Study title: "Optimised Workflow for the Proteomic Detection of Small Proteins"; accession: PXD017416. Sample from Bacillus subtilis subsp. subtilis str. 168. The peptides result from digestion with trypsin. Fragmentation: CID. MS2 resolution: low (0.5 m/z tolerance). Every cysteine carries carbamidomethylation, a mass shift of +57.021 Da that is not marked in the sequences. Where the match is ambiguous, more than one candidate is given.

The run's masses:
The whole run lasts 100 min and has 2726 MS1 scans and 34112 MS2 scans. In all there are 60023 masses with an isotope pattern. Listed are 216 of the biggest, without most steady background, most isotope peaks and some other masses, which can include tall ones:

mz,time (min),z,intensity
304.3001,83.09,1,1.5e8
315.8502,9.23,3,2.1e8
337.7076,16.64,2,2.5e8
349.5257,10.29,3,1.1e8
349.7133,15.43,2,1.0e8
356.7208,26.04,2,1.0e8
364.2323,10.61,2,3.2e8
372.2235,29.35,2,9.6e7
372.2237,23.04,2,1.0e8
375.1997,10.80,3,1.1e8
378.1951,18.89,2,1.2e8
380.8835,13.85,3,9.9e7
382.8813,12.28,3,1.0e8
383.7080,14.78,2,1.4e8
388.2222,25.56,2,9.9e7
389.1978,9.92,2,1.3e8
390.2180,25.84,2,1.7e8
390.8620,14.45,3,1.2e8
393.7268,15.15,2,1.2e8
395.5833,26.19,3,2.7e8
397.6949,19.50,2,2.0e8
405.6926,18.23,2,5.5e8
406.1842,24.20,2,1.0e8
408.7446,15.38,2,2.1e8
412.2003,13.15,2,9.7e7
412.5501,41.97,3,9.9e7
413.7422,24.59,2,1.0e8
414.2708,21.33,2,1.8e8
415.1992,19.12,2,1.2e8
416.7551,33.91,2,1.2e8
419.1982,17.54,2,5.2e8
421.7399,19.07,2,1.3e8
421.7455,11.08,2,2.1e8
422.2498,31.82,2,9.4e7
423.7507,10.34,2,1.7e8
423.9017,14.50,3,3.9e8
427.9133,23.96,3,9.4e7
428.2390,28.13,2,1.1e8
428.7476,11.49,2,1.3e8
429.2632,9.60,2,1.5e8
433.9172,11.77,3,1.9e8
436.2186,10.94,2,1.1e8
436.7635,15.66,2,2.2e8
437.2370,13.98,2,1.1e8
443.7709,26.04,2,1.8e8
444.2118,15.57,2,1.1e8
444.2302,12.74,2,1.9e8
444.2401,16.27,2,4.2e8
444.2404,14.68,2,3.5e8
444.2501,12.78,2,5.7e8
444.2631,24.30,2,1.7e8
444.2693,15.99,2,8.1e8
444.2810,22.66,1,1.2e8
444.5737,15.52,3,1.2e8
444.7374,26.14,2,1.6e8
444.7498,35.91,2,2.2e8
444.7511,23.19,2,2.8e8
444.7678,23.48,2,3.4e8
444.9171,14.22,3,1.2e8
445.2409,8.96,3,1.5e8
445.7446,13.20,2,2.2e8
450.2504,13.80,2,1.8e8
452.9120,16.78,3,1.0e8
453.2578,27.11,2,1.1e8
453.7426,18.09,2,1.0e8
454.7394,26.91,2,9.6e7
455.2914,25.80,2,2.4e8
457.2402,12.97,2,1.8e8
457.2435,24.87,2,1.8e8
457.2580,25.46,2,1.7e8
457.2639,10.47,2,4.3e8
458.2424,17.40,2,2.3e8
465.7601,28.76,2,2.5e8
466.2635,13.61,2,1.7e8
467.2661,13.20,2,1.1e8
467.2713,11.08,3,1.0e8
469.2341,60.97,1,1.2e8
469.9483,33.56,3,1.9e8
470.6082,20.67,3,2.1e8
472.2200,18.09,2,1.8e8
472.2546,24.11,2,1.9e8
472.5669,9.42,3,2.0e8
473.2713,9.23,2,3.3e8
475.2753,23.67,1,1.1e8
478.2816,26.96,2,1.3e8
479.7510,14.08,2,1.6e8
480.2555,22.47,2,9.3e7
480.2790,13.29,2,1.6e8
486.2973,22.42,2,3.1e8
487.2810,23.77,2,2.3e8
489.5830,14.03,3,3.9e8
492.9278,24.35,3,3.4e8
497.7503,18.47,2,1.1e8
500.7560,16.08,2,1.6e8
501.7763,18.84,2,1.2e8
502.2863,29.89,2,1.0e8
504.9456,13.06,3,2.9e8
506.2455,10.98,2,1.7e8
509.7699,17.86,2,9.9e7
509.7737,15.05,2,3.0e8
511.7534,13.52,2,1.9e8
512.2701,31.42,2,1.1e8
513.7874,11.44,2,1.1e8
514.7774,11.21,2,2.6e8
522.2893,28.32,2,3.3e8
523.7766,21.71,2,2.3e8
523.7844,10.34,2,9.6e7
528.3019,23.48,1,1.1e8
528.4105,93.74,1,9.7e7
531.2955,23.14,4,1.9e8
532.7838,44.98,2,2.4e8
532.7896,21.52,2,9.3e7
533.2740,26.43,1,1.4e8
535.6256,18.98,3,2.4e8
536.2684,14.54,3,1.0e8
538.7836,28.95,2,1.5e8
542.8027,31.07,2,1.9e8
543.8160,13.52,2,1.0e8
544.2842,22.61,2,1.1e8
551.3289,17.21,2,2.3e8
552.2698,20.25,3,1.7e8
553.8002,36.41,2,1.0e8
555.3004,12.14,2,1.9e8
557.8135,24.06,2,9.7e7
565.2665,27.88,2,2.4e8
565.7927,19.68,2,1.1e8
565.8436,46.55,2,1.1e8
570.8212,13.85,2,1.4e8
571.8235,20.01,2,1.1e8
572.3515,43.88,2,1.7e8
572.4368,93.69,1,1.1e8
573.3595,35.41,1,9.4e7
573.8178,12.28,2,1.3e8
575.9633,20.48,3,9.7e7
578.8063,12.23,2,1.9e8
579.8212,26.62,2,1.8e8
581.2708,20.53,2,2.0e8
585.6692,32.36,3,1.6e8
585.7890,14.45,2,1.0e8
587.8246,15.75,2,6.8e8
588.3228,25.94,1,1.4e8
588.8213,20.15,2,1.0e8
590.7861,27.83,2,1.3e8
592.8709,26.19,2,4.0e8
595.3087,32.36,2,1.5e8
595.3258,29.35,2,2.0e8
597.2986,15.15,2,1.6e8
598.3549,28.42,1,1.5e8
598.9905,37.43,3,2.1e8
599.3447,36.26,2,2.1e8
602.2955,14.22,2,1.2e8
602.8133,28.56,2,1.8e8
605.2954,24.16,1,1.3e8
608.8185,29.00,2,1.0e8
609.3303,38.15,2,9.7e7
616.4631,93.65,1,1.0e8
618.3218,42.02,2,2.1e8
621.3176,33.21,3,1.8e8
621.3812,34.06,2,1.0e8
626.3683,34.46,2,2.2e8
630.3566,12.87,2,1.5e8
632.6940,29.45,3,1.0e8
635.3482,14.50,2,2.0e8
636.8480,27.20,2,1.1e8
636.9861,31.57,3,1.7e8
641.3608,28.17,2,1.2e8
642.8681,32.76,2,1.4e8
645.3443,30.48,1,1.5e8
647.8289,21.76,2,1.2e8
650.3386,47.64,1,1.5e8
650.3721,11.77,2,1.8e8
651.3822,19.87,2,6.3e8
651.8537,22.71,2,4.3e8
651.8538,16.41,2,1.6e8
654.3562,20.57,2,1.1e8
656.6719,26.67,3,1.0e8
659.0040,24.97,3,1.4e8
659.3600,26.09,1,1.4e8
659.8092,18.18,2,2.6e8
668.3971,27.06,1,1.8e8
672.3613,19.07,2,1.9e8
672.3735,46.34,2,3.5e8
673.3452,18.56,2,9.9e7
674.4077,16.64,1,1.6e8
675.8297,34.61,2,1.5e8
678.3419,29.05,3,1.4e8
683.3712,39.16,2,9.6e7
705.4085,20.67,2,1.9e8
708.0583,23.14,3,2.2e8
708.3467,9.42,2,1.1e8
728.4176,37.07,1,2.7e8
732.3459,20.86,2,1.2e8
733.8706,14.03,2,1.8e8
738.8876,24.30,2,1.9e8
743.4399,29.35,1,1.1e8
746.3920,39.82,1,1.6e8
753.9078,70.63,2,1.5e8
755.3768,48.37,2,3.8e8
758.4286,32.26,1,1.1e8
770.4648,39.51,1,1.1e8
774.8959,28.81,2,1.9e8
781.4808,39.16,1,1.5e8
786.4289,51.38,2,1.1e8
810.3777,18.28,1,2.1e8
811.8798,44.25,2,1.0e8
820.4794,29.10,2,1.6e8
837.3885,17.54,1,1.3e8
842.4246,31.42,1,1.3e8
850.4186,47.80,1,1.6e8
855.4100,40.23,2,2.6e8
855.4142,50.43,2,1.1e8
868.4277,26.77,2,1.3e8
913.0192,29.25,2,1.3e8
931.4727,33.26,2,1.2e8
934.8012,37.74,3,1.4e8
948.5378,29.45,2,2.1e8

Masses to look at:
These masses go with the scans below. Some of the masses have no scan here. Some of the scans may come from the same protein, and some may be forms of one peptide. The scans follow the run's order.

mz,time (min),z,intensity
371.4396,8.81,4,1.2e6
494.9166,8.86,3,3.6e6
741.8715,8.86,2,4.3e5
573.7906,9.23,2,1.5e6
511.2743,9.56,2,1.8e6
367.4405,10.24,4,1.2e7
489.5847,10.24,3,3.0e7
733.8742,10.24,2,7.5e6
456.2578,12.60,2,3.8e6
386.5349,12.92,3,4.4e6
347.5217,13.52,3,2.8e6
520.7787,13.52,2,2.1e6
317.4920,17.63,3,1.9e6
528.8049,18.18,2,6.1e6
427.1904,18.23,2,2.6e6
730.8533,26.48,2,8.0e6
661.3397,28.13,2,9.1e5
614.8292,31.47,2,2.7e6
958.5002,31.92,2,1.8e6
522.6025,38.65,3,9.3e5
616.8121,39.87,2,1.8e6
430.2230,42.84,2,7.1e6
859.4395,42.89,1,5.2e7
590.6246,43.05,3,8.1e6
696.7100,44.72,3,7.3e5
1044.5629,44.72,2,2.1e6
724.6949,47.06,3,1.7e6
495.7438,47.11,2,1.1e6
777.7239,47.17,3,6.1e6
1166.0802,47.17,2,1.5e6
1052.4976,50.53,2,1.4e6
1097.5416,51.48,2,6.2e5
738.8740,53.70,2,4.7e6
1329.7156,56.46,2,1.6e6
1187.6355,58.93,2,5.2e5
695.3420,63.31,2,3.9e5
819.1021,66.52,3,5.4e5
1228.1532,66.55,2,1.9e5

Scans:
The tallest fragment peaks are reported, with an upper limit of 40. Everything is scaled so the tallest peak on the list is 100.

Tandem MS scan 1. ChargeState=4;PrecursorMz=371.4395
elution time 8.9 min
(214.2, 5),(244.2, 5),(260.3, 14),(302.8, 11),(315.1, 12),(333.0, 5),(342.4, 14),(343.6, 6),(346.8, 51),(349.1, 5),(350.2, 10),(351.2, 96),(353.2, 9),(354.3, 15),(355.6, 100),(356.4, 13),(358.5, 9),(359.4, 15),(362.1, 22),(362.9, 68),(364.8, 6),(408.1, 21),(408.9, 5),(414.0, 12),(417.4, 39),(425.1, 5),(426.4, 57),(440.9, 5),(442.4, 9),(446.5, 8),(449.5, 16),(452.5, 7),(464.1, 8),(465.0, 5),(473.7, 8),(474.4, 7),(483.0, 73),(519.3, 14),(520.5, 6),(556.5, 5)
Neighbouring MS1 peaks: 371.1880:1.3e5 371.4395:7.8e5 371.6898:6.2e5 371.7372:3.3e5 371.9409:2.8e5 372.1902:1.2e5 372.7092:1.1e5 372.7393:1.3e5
Annotation: 362.1 (y(6)(2+)) | 426.4 (y(7)(2+)) | 483.0 (y(8)(2+)) | 244.2 (b(2)) | 519.3 (b(4)) | 260.3 (b(4)(2+))
Assignment: KDQM[+15.9949]IEHTISHK
Estimated confidence: 0.98
Protein: DNA-directed RNA polymerase subunit omega (rpoZ, O35011)

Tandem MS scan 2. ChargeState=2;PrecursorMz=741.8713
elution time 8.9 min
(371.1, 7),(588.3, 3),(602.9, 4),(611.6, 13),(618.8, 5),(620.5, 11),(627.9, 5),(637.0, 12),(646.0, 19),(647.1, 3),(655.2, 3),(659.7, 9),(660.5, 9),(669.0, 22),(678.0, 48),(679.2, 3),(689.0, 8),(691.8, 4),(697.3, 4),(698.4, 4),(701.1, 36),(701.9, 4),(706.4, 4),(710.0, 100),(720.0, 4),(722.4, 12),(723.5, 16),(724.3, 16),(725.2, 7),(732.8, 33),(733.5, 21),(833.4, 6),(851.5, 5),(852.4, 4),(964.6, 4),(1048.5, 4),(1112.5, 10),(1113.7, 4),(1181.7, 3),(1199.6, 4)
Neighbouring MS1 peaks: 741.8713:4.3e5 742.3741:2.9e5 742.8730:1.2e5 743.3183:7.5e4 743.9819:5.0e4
Annotation: 371.1 (y(3)) | 722.4 (y(6)) | 851.5 (y(7)) | 964.6 (y(8)) | 620.5 (y(10)(2+)) | 678.0 (y(11)(2+)) | 1112.5 (b(9)) | 1199.6 (b(10)) | 833.4 (y(7)-H2O) | 611.6 (y(10)-H2O(2+)) | 1181.7 (b(10)-H2O) | 669.0 (b(11)(2+) or y(11)-H2O(2+)) | 732.8 (prec-H2O(2+)) | 1113.7 (b(9) iso1)
Assignment: KDQM[+15.9949]IEHTISHK
Estimated confidence: 0.99
Protein: DNA-directed RNA polymerase subunit omega (rpoZ, O35011)

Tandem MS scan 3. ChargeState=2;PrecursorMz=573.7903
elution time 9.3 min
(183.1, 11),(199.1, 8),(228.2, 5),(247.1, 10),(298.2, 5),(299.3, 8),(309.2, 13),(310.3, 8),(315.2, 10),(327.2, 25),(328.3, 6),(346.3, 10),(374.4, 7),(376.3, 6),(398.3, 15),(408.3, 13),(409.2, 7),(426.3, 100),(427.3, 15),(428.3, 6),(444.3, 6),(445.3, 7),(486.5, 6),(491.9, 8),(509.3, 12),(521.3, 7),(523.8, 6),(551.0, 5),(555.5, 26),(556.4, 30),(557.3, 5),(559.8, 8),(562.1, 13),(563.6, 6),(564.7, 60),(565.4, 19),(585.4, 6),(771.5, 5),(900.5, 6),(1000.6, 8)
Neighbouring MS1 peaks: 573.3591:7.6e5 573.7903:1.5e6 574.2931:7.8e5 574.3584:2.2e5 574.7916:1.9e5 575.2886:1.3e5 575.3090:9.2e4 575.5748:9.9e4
Annotation: 376.3 (y(4)) | 562.1 (y(6)) | 509.3 (y(10)(2+)) | 585.4 (b(5)) | 771.5 (b(7)) | 408.3 (y(8)-H2O(2+)) | 1000.6 (b(10) or y(10)-NH3) | 564.7 (prec-H2O(2+))
Assignment: EIARDGEGATK
Estimated confidence: 0.75
Protein: Arginine biosynthesis bifunctional protein ArgJ (argJ, P36843), if the peptide is right

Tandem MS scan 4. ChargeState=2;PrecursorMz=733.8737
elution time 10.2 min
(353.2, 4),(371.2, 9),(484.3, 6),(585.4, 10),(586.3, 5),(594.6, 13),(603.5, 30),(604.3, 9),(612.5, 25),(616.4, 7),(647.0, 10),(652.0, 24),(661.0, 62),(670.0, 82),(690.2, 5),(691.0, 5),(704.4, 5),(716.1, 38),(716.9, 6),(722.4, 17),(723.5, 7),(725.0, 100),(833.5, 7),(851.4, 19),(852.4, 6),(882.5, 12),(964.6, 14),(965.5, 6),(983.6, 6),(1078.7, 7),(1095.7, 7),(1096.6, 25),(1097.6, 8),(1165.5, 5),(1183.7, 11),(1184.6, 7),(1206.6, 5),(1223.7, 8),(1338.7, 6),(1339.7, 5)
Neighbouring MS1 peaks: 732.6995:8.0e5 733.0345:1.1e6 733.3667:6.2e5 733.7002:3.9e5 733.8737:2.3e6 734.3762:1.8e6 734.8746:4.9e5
Against scan 2, this peptide measures about 16.00 Da lighter. Shared peaks include that scan's y(3), y(6), y(7) and y(8). Shifted by that mass, divided by the ion's charge: that scan's b(9) to 1096.6, b(10) to 1183.7, y(10)(2+) to 612.5, y(11)(2+) to 670.0.
Annotation: 371.2 (y(3)) | 484.3 (y(4)) | 585.4 (y(5)) | 722.4 (y(6)) | 851.4 (y(7)) | 964.6 (y(8)) | 1095.7 (y(9)) | 1223.7 (y(10)) | 612.5 (y(10)(2+)) | 1338.7 (y(11)) | 670.0 (y(11)(2+)) | 616.4 (b(5)) | 882.5 (b(7)) | 983.6 (b(8)) | 1096.6 (b(9)) | 1183.7 (b(10)) | 353.2 (y(3)-H2O) | 704.4 (y(6)-H2O) | 833.5 (y(7)-H2O) | 1206.6 (y(10)-NH3) | 603.5 (y(10)-H2O(2+)) | 1165.5 (b(10)-H2O) | 652.0 (b(11)-H2O(2+)) | 661.0 (b(11)(2+) or y(11)-H2O(2+)) | 725.0 (prec-H2O(2+)) | 586.3 (y(5) iso1) | 723.5 (y(6) iso1) | 852.4 (y(7) iso1) | 1097.6 (b(9) iso1) | 1184.6 (b(10) iso1) | 1339.7 (y(11) iso1)
Assignment: KDQMIEHTISHK
Estimated confidence: 0.99
Protein: DNA-directed RNA polymerase subunit omega (rpoZ, O35011)

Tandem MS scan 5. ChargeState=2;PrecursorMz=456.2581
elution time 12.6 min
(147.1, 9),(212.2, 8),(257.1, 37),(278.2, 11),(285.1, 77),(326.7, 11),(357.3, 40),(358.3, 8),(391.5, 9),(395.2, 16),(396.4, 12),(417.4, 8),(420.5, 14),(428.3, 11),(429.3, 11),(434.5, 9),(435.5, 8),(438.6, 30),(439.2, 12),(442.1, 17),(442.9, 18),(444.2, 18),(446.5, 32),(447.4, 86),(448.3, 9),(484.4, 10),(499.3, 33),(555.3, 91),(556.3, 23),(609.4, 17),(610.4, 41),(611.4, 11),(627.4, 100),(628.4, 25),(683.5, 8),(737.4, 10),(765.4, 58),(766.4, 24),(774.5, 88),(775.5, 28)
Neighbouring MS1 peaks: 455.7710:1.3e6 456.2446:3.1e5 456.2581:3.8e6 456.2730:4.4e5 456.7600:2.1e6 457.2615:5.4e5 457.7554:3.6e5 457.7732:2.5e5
Annotation: 147.1 (y(1)) | 357.3 (y(3)) | 428.3 (y(4)) | 499.3 (y(5)) | 627.4 (y(6)) | 774.5 (y(7)) | 285.1 (b(2)) | 484.4 (b(4)) | 555.3 (b(5)) | 278.2 (b(5)(2+)) | 326.7 (b(6)(2+)) | 765.4 (b(7)) | 395.2 (b(3)-H2O) | 257.1 (a(2)) | 737.4 (a(7)) | 447.4 (prec-H2O(2+)) | 358.3 (y(3) iso1) | 556.3 (b(5) iso1) | 628.4 (y(6) iso1) | 766.4 (b(7) iso1) | 775.5 (y(7) iso1)
Assignment: HFQAAPIK
Estimated confidence: 0.99
Protein: Arginine biosynthesis bifunctional protein ArgJ (argJ, P36843)

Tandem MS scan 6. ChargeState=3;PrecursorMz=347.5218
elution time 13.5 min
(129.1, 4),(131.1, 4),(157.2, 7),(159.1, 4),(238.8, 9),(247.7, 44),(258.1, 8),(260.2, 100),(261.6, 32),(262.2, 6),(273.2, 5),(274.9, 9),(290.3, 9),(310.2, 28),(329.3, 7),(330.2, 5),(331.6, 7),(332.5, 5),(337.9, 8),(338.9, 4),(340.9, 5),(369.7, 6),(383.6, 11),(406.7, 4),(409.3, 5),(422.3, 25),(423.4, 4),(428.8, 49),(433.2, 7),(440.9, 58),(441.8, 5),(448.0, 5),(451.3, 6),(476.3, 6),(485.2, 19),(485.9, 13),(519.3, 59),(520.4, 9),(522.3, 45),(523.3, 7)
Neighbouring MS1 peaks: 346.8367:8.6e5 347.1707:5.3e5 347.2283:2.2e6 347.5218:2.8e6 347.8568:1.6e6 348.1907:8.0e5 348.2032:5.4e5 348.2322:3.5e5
Annotation: 422.3 (y(3)) | 519.3 (y(4)) | 260.2 (y(4)(2+)) | 428.8 (y(7)(2+)) | 485.2 (y(8)(2+)) | 451.3 (b(4)) | 522.3 (b(5)) | 261.6 (b(5)(2+)) | 310.2 (b(6)(2+)) | 383.6 (b(7)(2+)) | 258.1 (y(2)-NH3) | 157.2 (a(2)) | 423.4 (y(3) iso1) | 520.4 (y(4) iso1) | 523.3 (b(5) iso1)
Assignment: AIHEAPFQK
Estimated confidence: 0.99
Protein: UPF0045 protein YqgV (yqgV, P54499)

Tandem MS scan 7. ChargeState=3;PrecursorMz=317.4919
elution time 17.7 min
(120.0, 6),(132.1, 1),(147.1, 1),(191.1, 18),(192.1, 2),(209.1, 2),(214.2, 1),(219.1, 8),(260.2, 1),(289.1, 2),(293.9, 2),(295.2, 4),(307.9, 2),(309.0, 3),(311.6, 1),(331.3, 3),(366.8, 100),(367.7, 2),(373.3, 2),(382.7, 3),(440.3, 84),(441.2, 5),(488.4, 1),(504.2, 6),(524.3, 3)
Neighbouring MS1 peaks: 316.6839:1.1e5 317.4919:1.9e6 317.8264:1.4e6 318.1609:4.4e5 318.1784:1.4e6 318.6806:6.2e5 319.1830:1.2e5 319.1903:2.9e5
Annotation: 524.3 (y(3)) | 331.3 (y(4)(2+)) | 366.8 (y(5)(2+)) | 440.3 (y(6)(2+)) | 219.1 (b(2)) | 191.1 (a(2)) | 120.0 (imm. F)
Assignment: AFAHYRW
Estimated confidence: 0.99
Protein: Small ribosomal subunit protein uS7 (rpsG, P21469)

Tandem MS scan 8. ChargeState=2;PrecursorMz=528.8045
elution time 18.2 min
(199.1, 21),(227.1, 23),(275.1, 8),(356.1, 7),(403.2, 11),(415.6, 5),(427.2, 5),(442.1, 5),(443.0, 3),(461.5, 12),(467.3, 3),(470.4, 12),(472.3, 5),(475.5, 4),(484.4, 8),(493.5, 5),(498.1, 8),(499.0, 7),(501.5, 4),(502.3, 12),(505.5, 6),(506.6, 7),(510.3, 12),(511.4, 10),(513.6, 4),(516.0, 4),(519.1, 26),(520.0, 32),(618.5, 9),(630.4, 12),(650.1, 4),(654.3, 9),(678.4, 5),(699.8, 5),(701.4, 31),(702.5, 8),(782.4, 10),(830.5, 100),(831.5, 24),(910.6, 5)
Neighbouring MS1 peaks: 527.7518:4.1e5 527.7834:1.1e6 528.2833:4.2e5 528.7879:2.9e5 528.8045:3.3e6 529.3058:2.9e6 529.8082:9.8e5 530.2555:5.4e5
Annotation: 275.1 (y(3)) | 403.2 (y(4)) | 502.3 (y(5)) | 630.4 (y(6)) | 701.4 (y(7)) | 830.5 (y(8)) | 415.6 (y(8)(2+)) | 472.3 (y(9)(2+)) | 227.1 (b(2)) | 356.1 (b(3)) | 427.2 (b(4)) | 654.3 (b(6)) | 782.4 (b(7)) | 199.1 (a(2)) | 520.0 (prec-H2O(2+)) | 702.5 (y(7) iso1) | 831.5 (y(8) iso1)
Assignment: LIEAQVQGAK
Estimated confidence: 0.99
Protein: Arginine biosynthesis bifunctional protein ArgJ (argJ, P36843)

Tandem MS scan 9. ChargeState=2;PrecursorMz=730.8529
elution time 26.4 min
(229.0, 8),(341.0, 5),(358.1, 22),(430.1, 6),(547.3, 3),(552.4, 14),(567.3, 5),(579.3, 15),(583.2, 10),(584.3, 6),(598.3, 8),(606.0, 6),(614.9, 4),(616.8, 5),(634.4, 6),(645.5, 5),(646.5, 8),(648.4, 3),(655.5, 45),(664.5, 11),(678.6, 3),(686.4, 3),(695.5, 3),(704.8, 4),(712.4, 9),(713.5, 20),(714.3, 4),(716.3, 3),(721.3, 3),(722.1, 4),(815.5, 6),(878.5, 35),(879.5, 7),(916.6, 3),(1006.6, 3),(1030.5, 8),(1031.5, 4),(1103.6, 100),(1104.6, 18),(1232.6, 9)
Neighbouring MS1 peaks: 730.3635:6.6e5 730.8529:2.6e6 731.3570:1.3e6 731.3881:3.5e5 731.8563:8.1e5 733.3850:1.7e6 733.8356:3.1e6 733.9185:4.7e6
Annotation: 547.3 (y(5)) | 634.4 (y(6)) | 878.5 (y(8)) | 1006.6 (y(9)) | 1103.6 (y(10)) | 552.4 (y(10)(2+)) | 1232.6 (y(11)) | 616.8 (y(11)(2+)) | 229.0 (b(2)) | 358.1 (b(3)) | 583.2 (b(5)) | 341.0 (b(3)-NH3) | 879.5 (y(8) iso1) | 1104.6 (y(10) iso1)
Assignment: NNEPQPFSESIAK
Estimated confidence: 0.50
Not ruled out: NNEPQPFSESLAK, probability 0.50
Mass alone cannot separate the I and L versions.
Protein: Arginine biosynthesis bifunctional protein ArgJ (argJ, P36843)

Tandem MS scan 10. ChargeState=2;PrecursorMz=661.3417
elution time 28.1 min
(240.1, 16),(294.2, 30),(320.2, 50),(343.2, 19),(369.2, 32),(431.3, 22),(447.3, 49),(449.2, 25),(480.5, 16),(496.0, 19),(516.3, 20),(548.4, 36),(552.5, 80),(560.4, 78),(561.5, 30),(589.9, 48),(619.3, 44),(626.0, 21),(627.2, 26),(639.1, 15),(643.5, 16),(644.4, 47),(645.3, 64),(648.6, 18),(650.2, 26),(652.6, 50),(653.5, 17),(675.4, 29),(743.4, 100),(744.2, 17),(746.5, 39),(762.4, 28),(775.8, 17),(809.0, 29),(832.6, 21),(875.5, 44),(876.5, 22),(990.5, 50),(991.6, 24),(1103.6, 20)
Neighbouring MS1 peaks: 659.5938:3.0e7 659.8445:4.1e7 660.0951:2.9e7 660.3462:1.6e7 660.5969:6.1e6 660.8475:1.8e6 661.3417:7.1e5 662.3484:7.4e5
Annotation: 447.3 (y(4)) | 560.4 (y(5)) | 675.4 (y(6)) | 746.5 (y(7)) | 875.5 (y(8)) | 990.5 (y(9)) | 496.0 (y(9)(2+)) | 1103.6 (y(10)) | 552.5 (y(10)(2+)) | 626.0 (y(11)(2+)) | 762.4 (b(7)) | 343.2 (y(3)-NH3) | 652.6 (prec-H2O(2+)) | 561.5 (y(5) iso1) | 876.5 (y(8) iso1) | 991.6 (y(9) iso1)
Assignment: AFIDEADISGRK
Estimated confidence: 0.99
Protein: Aminomethyltransferase (gcvT, P54378)

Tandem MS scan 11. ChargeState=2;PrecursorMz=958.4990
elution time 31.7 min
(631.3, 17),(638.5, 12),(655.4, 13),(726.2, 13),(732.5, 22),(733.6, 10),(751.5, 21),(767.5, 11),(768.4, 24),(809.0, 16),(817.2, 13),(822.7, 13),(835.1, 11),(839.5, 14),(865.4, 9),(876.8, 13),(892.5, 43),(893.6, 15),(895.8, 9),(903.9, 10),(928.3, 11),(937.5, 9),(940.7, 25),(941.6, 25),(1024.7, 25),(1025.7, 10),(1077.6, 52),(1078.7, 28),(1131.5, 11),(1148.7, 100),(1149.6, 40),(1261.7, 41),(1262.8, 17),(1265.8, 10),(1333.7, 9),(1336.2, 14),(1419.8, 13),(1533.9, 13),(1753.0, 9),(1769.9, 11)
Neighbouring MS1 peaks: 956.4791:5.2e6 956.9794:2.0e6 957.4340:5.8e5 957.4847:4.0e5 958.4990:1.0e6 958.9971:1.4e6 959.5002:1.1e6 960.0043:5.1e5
Annotation: 732.5 (y(7)) | 892.5 (y(8)) | 1077.6 (y(10)) | 1148.7 (y(11)) | 1261.7 (y(12)) | 1419.8 (y(14)) | 1533.9 (y(15)) | 767.5 (y(15)(2+)) | 817.2 (y(16)(2+)) | 655.4 (b(7)) | 768.4 (b(8)) | 839.5 (b(9)) | 1024.7 (b(11)) | 1769.9 (b(18)) | 1131.5 (y(11)-NH3) | 638.5 (b(7)-NH3) | 751.5 (b(8)-NH3) | 1753.0 (b(18)-NH3) | 631.3 (y(6) or y(12)(2+)) | 733.6 (y(7) iso1) | 893.6 (y(8) iso1) | 1025.7 (b(11) iso1) | 1078.7 (y(10) iso1) | 1149.6 (y(11) iso1) | 1262.8 (y(12) iso1)
Assignment: AVIVNSAIANACTGEQGLK
Estimated confidence: 0.99
Protein: Arginine biosynthesis bifunctional protein ArgJ (argJ, P36843)

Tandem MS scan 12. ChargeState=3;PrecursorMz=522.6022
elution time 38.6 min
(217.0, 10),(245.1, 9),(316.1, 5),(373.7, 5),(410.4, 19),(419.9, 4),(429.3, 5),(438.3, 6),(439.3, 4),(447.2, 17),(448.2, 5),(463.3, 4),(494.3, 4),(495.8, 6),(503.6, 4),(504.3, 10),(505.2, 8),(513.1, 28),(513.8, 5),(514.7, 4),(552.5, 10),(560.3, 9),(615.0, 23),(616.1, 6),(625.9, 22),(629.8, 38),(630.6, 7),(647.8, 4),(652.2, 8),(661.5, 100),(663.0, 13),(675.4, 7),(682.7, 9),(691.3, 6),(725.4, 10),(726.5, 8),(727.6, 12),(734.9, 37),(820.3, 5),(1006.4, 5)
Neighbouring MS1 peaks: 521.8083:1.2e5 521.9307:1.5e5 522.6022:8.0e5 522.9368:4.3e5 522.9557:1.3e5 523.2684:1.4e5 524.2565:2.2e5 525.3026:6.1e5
Relative to scan 10, this peptide measures about 244.12 Da heavier. The peaks in common include that scan's y(4), y(5), y(6), y(9)(2+), y(10)(2+) and y(11)(2+). Moved by the same mass: scan 10's b(7) to 1006.4 (b(9) here).
Annotation: 447.2 (y(4)) | 560.3 (y(5)) | 675.4 (y(6)) | 373.7 (y(7)(2+)) | 438.3 (y(8)(2+)) | 495.8 (y(9)(2+)) | 552.5 (y(10)(2+)) | 625.9 (y(11)(2+)) | 661.5 (y(12)(2+)) | 734.9 (y(13)(2+)) | 245.1 (b(2)) | 316.1 (b(3)) | 463.3 (b(4)) | 691.3 (b(6)) | 820.3 (b(7)) | 1006.4 (b(9)) | 217.0 (a(2)) | 448.2 (y(4) iso1)
Assignment: PFAFIDEADISGRK
Estimated confidence: 0.99
Protein: Aminomethyltransferase (gcvT, P54378)

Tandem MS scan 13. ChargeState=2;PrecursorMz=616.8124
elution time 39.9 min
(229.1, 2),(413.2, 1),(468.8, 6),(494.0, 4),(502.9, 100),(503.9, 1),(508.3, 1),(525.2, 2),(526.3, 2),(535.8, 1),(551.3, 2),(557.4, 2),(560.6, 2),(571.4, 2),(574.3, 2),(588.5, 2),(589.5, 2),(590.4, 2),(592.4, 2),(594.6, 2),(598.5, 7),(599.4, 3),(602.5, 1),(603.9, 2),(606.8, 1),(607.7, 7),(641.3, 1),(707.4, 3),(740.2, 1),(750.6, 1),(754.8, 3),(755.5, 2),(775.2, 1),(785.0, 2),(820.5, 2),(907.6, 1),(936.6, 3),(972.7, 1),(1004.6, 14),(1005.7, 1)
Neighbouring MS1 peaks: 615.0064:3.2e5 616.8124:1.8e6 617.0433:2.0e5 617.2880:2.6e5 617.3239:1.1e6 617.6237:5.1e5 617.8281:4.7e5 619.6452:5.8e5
Annotation: 592.4 (y(5)) | 707.4 (y(6)) | 1004.6 (y(9)) | 502.9 (y(9)(2+)) | 229.1 (b(2)) | 494.0 (y(9)-H2O(2+)) | 607.7 (prec-H2O(2+)) | 1005.7 (y(9) iso1)
Assignment: LDPSIDSLMNK
Estimated confidence: 0.99
Protein: DNA-directed RNA polymerase subunit omega (rpoZ, O35011)

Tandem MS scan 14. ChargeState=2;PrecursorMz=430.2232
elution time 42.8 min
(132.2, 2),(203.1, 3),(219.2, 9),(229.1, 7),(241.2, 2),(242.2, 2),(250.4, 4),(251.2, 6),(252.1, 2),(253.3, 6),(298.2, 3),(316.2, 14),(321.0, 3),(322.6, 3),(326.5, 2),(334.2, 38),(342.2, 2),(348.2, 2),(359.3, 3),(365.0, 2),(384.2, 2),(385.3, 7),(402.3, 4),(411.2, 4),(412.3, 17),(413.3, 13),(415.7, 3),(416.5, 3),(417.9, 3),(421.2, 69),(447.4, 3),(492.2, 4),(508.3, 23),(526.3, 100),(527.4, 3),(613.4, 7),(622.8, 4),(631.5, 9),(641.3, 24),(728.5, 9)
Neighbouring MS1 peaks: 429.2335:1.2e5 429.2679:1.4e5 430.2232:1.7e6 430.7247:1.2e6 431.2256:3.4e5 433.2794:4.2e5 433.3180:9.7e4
Relative to scan 13, the neutral mass is about 373.18 Da lighter. Shared peaks include that scan's b(2). Moved by the same mass: that scan's y(5) to 219.2 (y(2) here), y(6) to 334.2 (y(3) here), y(9) to 631.5 (y(6) here).
Annotation: 132.2 (y(1)) | 219.2 (y(2)) | 334.2 (y(3)) | 447.4 (y(4)) | 631.5 (y(6)) | 229.1 (b(2)) | 413.3 (b(4)) | 526.3 (b(5)) | 641.3 (b(6)) | 728.5 (b(7)) | 316.2 (y(3)-H2O) | 508.3 (b(5)-H2O) | 298.2 (a(3)) | 421.2 (prec-H2O(2+)) | 527.4 (b(5) iso1)
Assignment: LDPSIDSL
Estimated confidence: 0.99
Protein: DNA-directed RNA polymerase subunit omega (rpoZ, O35011)

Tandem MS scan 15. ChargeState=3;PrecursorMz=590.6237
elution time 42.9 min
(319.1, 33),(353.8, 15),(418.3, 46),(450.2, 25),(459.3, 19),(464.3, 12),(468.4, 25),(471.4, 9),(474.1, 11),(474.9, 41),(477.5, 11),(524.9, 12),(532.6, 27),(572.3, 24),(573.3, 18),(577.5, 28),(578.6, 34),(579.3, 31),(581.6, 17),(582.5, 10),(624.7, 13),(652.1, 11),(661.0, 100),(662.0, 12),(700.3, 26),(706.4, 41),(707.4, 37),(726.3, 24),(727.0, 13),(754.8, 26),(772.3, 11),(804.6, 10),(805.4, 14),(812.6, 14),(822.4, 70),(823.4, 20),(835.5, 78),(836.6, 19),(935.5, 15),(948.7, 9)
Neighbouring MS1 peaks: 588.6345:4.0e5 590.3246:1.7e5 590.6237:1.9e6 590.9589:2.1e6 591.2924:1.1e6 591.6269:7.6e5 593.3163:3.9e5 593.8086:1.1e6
Annotation: none made
Assignment: no peptide assigned

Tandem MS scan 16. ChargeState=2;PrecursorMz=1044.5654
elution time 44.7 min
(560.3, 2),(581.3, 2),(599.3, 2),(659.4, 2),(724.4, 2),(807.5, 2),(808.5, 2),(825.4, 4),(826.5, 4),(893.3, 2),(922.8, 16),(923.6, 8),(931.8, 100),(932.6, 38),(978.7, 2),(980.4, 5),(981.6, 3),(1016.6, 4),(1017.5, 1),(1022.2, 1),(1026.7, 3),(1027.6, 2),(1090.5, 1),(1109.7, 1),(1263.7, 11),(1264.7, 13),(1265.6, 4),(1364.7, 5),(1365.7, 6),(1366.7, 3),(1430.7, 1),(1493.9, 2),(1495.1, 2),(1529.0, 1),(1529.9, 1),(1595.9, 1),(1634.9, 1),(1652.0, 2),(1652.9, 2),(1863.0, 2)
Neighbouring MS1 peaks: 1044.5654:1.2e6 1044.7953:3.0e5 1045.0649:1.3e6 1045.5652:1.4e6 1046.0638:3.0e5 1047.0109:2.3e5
Annotation: 560.3 (y(5)) | 659.4 (y(6)) | 980.4 (y(9)) | 1263.7 (y(12)) | 1364.7 (y(13)) | 826.5 (y(16)(2+)) | 931.8 (y(18)(2+)) | 724.4 (b(7)) | 825.4 (b(8)) | 808.5 (b(8)-NH3) | 922.8 (b(9) or y(18)-H2O(2+))
Assignment: IIPIGTETPSVSAYVADVQK
Estimated confidence: 0.99
Protein: UPF0045 protein YqgV (yqgV, P54499)

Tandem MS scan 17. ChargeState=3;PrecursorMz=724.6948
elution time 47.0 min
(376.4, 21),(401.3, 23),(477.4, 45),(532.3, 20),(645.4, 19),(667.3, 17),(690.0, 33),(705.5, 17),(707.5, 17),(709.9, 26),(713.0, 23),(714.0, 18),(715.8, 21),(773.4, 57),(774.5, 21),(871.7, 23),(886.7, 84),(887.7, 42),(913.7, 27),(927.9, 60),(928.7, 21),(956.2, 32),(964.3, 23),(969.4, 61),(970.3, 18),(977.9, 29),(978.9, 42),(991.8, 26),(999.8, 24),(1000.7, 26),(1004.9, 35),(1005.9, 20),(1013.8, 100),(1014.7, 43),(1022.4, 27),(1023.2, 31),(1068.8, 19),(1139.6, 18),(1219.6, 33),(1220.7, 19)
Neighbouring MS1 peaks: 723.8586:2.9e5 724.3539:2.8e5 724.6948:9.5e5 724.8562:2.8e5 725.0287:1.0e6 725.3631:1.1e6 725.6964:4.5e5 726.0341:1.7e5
Annotation: 376.4 (y(6)(2+)) | 477.4 (y(8)(2+)) | 1068.8 (y(9)) | 1139.6 (y(10)) | 401.3 (b(3)) | 532.3 (b(4)) | 645.4 (b(5)) | 773.4 (b(6)) | 1219.6 (b(10)) | 927.9 (b(15)(2+)) | 977.9 (b(16)(2+)) | 1013.8 (b(17)(2+)) | 886.7 (y(15)(2+) or b(7)) | 774.5 (b(6) iso1) | 1220.7 (b(10) iso1)
Assignment: REDMLQLFADSDRYLTAK
Estimated confidence: 0.99
Protein: Zinc-specific metallo-regulatory protein (zur, P54479)

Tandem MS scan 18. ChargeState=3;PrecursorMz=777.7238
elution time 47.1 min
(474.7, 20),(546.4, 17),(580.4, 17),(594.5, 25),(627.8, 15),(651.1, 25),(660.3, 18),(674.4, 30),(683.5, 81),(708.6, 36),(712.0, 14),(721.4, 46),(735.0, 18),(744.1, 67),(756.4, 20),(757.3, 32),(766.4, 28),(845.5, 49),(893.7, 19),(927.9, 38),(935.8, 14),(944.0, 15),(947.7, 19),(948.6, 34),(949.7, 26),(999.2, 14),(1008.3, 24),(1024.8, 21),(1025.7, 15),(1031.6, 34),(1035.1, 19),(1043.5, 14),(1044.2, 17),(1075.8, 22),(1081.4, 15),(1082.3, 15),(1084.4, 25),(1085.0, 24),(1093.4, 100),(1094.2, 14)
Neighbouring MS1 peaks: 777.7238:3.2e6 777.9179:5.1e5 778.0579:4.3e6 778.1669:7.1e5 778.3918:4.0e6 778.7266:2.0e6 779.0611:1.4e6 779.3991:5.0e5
Annotation: 546.4 (y(6)) | 660.3 (y(7)) | 845.5 (y(9)) | 1031.6 (y(11)) | 594.5 (b(10)(2+)) | 651.1 (b(11)(2+)) | 708.6 (b(12)(2+)) | 893.7 (b(16)(2+)) | 944.0 (b(17)(2+)) | 1008.3 (b(19)(2+)) | 1043.5 (b(20)(2+)) | 1093.4 (b(21)(2+)) | 756.4 (y(8)-H2O) | 735.0 (b(13)-H2O(2+)) | 999.2 (b(19)-H2O(2+)) | 744.1 (b(13)(2+) or y(21)(3+))
Assignment: TMEERLANEILDAANNTGAAVK
Estimated confidence: 0.90
Protein: Small ribosomal subunit protein uS7 (rpsG, P21469)

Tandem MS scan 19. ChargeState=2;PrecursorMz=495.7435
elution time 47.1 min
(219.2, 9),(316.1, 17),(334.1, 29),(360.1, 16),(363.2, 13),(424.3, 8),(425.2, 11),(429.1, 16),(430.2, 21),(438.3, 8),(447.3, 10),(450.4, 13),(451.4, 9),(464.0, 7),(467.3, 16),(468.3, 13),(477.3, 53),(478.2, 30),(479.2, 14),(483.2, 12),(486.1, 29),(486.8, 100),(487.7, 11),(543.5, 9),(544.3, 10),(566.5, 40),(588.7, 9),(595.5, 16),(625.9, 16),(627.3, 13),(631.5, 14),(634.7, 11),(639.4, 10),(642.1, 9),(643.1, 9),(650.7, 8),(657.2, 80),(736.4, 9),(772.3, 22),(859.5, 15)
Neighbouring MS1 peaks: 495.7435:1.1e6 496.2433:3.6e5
Relative to scan 14, the neutral mass is about 131.04 Da heavier. Shared peaks include that scan's y(2), y(3) and y(4). Shifted by that mass: scan 14's b(2) to 360.1 (b(3) here), b(5) to 657.2 (b(6) here), b(6) to 772.3 (b(7) here).
Annotation: 219.2 (y(2)) | 334.1 (y(3)) | 447.3 (y(4)) | 360.1 (b(3)) | 657.2 (b(6)) | 772.3 (b(7)) | 316.1 (y(3)-H2O) | 429.1 (y(4)-H2O or a(4)) | 486.8 (prec-H2O(2+))
Assignment: MLDPSIDSL
Estimated confidence: 0.99
Protein: DNA-directed RNA polymerase subunit omega (rpoZ, O35011)

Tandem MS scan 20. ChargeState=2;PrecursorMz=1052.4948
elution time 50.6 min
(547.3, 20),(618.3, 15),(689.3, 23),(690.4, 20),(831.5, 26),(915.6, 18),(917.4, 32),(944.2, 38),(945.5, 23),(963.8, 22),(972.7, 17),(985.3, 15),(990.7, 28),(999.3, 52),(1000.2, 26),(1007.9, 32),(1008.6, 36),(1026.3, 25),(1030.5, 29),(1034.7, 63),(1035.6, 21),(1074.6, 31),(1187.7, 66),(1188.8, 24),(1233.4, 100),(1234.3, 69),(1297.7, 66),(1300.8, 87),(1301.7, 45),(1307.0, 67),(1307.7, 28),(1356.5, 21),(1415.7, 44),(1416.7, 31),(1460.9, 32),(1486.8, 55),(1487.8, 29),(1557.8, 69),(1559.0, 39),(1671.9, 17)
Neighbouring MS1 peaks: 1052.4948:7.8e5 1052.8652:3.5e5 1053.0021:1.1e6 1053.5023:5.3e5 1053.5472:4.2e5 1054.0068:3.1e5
Annotation: 547.3 (y(6)) | 618.3 (y(7)) | 689.3 (y(8)) | 917.4 (y(10)) | 1030.5 (y(11)) | 831.5 (b(7)) | 945.5 (b(8)) | 1074.6 (b(9)) | 1187.7 (b(10)) | 1300.8 (b(11)) | 1415.7 (b(12)) | 1486.8 (b(13)) | 1557.8 (b(14)) | 1671.9 (b(15)) | 944.2 (b(17)(2+)) | 972.7 (b(18)(2+)) | 1188.8 (b(10) iso1) | 1301.7 (b(11) iso1) | 1416.7 (b(12) iso1) | 1487.8 (b(13) iso1) | 1559.0 (b(14) iso1)
Assignment: TMEERLANEILDAANNTGAA
Estimated confidence: 0.99
Protein: Small ribosomal subunit protein uS7 (rpsG, P21469)

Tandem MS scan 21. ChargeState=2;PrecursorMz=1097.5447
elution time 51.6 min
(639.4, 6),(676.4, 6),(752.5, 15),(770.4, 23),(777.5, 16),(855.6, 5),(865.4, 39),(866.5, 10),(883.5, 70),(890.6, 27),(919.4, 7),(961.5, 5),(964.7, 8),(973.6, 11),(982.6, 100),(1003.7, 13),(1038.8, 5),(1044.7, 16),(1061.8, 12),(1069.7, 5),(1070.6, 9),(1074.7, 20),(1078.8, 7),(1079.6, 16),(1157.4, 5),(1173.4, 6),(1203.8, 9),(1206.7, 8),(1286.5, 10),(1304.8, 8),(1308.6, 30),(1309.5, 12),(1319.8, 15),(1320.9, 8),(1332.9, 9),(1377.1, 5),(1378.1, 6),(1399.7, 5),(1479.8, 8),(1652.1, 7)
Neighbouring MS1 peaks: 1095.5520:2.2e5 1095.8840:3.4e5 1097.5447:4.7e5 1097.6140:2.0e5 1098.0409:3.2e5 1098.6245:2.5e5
Annotation: 676.4 (y(6)) | 777.5 (y(7)) | 890.6 (y(8)) | 1003.7 (y(9)) | 1074.7 (y(10)) | 1203.8 (y(11)) | 1332.9 (y(12)) | 1479.8 (y(13)) | 1652.1 (y(15)) | 982.6 (y(19)(2+)) | 1173.4 (b(12)-H2O) | 1286.5 (b(13)-H2O) | 1399.7 (b(14)-H2O)
Assignment: ETPAGSGDFEEAILTTDTVIK
Estimated confidence: 0.99
Protein: Arginine biosynthesis bifunctional protein ArgJ (argJ, P36843)

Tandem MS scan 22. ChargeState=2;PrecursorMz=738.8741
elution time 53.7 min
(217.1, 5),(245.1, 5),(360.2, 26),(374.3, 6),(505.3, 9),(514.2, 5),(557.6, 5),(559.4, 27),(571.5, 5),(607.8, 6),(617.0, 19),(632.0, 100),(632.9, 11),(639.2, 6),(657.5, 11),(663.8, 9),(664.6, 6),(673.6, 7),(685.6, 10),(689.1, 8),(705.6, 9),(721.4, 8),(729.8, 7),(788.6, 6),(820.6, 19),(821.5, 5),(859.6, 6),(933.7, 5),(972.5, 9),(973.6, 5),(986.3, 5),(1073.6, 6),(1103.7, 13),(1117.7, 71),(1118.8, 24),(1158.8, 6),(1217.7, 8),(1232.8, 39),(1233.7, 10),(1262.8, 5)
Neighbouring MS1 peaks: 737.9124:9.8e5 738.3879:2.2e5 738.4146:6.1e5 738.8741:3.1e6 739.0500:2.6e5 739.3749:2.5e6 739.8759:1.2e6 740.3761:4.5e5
Relative to scan 19, the neutral mass is about 486.26 Da heavier. Recurring here: that scan's b(3) and b(6). Moved by the same mass: that scan's y(2) to 705.6 (y(6) here), y(3) to 820.6 (y(7) here), y(4) to 933.7 (y(8) here).
Annotation: 374.3 (y(3)) | 505.3 (y(4)) | 705.6 (y(6)) | 820.6 (y(7)) | 933.7 (y(8)) | 1117.7 (y(10)) | 559.4 (y(10)(2+)) | 1232.8 (y(11)) | 617.0 (y(11)(2+)) | 245.1 (b(2)) | 360.2 (b(3)) | 657.5 (b(6)) | 859.6 (b(8)) | 972.5 (b(9)) | 1103.7 (b(10)) | 1217.7 (b(11)) | 217.1 (a(2)) | 821.5 (y(7) iso1) | 973.6 (b(9) iso1) | 1118.8 (y(10) iso1) | 1233.7 (y(11) iso1)
Assignment: MLDPSIDSLMNKL
Estimated confidence: 0.99
Protein: DNA-directed RNA polymerase subunit omega (rpoZ, O35011)

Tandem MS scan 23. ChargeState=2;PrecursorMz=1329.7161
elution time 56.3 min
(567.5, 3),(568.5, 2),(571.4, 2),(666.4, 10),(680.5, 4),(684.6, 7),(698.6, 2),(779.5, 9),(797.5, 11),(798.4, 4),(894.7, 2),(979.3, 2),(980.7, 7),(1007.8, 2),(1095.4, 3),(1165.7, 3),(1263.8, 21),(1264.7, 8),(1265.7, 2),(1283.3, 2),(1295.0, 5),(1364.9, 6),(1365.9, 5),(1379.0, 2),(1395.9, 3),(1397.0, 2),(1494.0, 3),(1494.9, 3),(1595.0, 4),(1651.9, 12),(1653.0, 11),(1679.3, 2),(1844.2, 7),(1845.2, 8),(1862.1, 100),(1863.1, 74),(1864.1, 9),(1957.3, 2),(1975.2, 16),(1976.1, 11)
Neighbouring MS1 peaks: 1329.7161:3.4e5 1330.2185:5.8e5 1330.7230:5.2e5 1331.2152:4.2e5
Compared with scan 16, this peptide measures about 570.30 Da heavier. Shared peaks include that scan's y(9), y(12) and y(13). Shifted by that mass: scan 16's b(7) to 1295.0 (b(13) here), b(8) to 1395.9 (b(14) here).
Annotation: 980.7 (y(9)) | 1263.8 (y(12)) | 1364.9 (y(13)) | 1494.0 (y(14)) | 1595.0 (y(15)) | 1651.9 (y(16)) | 1862.1 (y(18)) | 1975.2 (y(19)) | 1095.4 (y(21)(2+)) | 571.4 (b(6)) | 684.6 (b(7)) | 797.5 (b(8)) | 894.7 (b(9)) | 1007.8 (b(10)) | 1295.0 (b(13)) | 1395.9 (b(14)) | 1679.3 (b(17)) | 1844.2 (y(18)-H2O) | 666.4 (b(7)-H2O) | 779.5 (b(8)-H2O) | 798.4 (b(8) iso1) | 1264.7 (y(12) iso1) | 1365.9 (y(13) iso1) | 1397.0 (b(14) iso1) | 1494.9 (y(14) iso1) | 1653.0 (y(16) iso1) | 1845.2 (y(18)-H2O iso1) | 1863.1 (y(18) iso1) | 1976.1 (y(19) iso1)
Assignment: AIADVTIIPIGTETPSVSAYVADVQK
Estimated confidence: 0.90
Protein: UPF0045 protein YqgV (yqgV, P54499)

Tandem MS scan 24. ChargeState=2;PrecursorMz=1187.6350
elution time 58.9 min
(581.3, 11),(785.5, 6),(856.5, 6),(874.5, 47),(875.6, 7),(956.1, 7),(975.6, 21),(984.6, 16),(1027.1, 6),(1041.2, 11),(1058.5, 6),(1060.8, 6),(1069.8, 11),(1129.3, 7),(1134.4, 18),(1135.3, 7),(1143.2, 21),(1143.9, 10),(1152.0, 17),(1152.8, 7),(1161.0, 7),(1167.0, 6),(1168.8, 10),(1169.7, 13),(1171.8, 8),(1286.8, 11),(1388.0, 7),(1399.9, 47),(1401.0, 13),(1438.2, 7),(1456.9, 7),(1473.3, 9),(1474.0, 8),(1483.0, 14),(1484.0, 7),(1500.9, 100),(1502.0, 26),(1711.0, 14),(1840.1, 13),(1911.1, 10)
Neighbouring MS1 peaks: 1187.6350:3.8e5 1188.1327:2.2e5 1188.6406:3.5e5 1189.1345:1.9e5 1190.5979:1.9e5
Annotation: 874.5 (y(9)) | 975.6 (y(10)) | 1171.8 (b(10)) | 1286.8 (b(11)) | 1399.9 (b(12)) | 1500.9 (b(13)) | 1711.0 (b(15)) | 1840.1 (b(16)) | 1911.1 (b(17)) | 956.1 (b(17)(2+)) | 984.6 (b(18)(2+)) | 1041.2 (b(19)(2+)) | 1069.8 (b(20)(2+)) | 1143.2 (b(21)(2+)) | 856.5 (y(9)-H2O) | 1483.0 (b(13)-H2O) | 1060.8 (b(20)-H2O(2+)) | 875.6 (y(9) iso1) | 1401.0 (b(12) iso1) | 1502.0 (b(13) iso1)
Assignment: LPLYGQELTRDITPIEAGIGFA
Estimated confidence: 0.99
Protein: Aminomethyltransferase (gcvT, P54378)

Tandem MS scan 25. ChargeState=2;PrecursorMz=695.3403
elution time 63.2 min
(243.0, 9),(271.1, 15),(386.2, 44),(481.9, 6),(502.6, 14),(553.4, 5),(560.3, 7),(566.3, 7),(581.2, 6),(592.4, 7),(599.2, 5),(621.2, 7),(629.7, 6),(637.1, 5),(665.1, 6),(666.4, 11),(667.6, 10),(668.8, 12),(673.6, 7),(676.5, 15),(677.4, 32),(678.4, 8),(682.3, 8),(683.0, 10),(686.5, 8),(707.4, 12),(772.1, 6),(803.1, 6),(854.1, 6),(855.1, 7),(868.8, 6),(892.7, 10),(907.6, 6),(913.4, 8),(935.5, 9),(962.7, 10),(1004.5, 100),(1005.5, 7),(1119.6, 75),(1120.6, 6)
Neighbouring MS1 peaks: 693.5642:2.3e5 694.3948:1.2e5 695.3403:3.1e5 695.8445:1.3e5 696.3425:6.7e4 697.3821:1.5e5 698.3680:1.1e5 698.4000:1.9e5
Annotation: none made
Assignment: unknown

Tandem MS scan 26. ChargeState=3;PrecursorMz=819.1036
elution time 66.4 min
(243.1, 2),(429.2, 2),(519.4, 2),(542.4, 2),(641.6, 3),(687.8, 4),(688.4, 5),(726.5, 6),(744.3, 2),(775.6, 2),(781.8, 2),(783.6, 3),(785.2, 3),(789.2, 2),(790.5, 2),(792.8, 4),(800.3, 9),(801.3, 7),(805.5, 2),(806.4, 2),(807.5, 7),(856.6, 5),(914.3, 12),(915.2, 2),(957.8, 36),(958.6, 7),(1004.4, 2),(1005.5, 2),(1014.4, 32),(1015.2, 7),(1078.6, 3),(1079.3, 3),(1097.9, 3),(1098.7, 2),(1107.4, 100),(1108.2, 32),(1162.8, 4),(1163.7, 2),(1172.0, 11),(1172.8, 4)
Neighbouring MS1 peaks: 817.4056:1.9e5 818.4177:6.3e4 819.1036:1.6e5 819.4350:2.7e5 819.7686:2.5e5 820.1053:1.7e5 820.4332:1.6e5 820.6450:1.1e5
Annotation: 519.4 (y(4)) | 641.6 (y(11)(2+)) | 914.3 (y(16)(2+)) | 957.8 (y(17)(2+)) | 1014.4 (y(18)(2+)) | 1078.6 (y(19)(2+)) | 1107.4 (y(20)(2+)) | 1172.0 (y(21)(2+)) | 243.1 (b(2)) | 429.2 (b(4)) | 542.4 (b(5)) | 744.3 (b(7)) | 1162.8 (y(21)-H2O(2+)) | 800.3 (y(14)(2+) or b(15)(2+))
Assignment: IEGELSDLFAVIQAIHEAPFQK
Estimated confidence: 0.99
Protein: UPF0045 protein YqgV (yqgV, P54499)

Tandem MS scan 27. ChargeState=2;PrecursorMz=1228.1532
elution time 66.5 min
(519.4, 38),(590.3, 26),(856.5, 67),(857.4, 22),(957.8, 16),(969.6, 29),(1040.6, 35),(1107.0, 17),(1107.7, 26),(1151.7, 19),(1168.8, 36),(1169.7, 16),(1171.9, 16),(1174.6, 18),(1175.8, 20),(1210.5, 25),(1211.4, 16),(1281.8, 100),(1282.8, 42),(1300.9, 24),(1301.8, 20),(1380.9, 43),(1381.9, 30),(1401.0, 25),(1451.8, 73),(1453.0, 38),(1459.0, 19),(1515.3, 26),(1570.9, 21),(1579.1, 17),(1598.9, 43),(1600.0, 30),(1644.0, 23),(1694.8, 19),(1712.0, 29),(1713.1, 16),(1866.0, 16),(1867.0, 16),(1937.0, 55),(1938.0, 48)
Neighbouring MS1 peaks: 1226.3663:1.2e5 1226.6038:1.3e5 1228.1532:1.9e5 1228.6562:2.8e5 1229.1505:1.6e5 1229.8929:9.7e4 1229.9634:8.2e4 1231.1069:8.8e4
The same neutral mass as scan 26, in a different charge state and at about the same time. The peaks in common include scan 26's y(4), y(17)(2+) and y(21)(2+).
Annotation: 519.4 (y(4)) | 590.3 (y(5)) | 856.5 (y(7)) | 969.6 (y(8)) | 1040.6 (y(9)) | 1168.8 (y(10)) | 1281.8 (y(11)) | 1380.9 (y(12)) | 1451.8 (y(13)) | 1598.9 (y(14)) | 1712.0 (y(15)) | 957.8 (y(17)(2+)) | 1171.9 (y(21)(2+)) | 1174.6 (b(11)) | 1866.0 (b(17)) | 1937.0 (b(18)) | 1151.7 (y(10)-NH3) | 857.4 (y(7) iso1) | 1169.7 (y(10) iso1) | 1282.8 (y(11) iso1) | 1381.9 (y(12) iso1) | 1453.0 (y(13) iso1) | 1713.1 (y(15) iso1) | 1867.0 (b(17) iso1) | 1938.0 (b(18) iso1)
Assignment: IEGELSDLFAVIQAIHEAPFQK
Estimated confidence: 0.99
Protein: UPF0045 protein YqgV (yqgV, P54499)

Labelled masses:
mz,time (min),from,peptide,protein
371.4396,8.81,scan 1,KDQM[+15.9949]IEHTISHK,rpoZ
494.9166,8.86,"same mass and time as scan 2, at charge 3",KDQM[+15.9949]IEHTISHK,rpoZ
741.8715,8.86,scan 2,KDQM[+15.9949]IEHTISHK,rpoZ
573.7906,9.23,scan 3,EIARDGEGATK (uncertain),"argJ, if the peptide is right"
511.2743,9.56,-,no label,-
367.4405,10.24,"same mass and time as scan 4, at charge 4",KDQMIEHTISHK,rpoZ
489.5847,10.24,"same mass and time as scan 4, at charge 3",KDQMIEHTISHK,rpoZ
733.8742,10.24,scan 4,KDQMIEHTISHK,rpoZ
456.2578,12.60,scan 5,HFQAAPIK,argJ
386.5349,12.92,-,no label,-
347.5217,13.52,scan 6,AIHEAPFQK,yqgV
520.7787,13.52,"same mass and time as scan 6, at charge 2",AIHEAPFQK,yqgV
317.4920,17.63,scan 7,AFAHYRW,rpsG
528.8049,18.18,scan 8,LIEAQVQGAK,argJ
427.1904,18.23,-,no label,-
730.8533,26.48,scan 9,NNEPQPFSESIAK (I or L uncertain),argJ
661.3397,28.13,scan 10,AFIDEADISGRK,gcvT
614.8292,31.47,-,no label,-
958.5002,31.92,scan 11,AVIVNSAIANACTGEQGLK,argJ
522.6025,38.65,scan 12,PFAFIDEADISGRK,gcvT
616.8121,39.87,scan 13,LDPSIDSLMNK,rpoZ
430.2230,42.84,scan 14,LDPSIDSL,rpoZ
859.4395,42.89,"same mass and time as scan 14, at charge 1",LDPSIDSL,rpoZ
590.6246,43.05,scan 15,no label,-
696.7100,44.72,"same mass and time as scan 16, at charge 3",IIPIGTETPSVSAYVADVQK,yqgV
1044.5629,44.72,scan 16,IIPIGTETPSVSAYVADVQK,yqgV
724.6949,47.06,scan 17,REDMLQLFADSDRYLTAK,zur
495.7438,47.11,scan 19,MLDPSIDSL,rpoZ
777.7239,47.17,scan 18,TMEERLANEILDAANNTGAAVK,rpsG
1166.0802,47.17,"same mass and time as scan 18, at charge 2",TMEERLANEILDAANNTGAAVK,rpsG
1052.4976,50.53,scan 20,TMEERLANEILDAANNTGAA,rpsG
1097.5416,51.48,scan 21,ETPAGSGDFEEAILTTDTVIK,argJ
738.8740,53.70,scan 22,MLDPSIDSLMNKL,rpoZ
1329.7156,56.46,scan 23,AIADVTIIPIGTETPSVSAYVADVQK,yqgV
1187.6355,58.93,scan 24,LPLYGQELTRDITPIEAGIGFA,gcvT
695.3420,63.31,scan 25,no label,-
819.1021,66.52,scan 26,IEGELSDLFAVIQAIHEAPFQK,yqgV
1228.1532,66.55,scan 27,IEGELSDLFAVIQAIHEAPFQK,yqgV

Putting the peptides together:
- Scans 1, 2, 4, 13, 14, 19 and 22: 5 peptides of DNA-directed RNA polymerase subunit omega (rpoZ, O35011). These scans cover residues 1-13 and 34-45 of its 67 residues.
- Scans 5, 8, 9, 11 and 21: 5 peptides of Arginine biosynthesis bifunctional protein ArgJ (argJ, P36843). These scans cover residues 57-64, 78-96, 142-162, 284-293 and 353-365 of its 406 residues. Scan 3 may belong here too.
- Scans 6, 16, 23, 26 and 27: 4 peptides of UPF0045 protein YqgV (yqgV, P54499). These scans cover residues 2-27 and 49-70 of its 104 residues.
- Scans 7, 18 and 20: 3 peptides of Small ribosomal subunit protein uS7 (rpsG, P21469). These scans cover residues 115-136 and 150-156 of its 156 residues.
- Scans 10, 12 and 24: 3 peptides of Aminomethyltransferase (gcvT, P54378). These scans cover residues 168-181 and 237-258 of its 362 residues.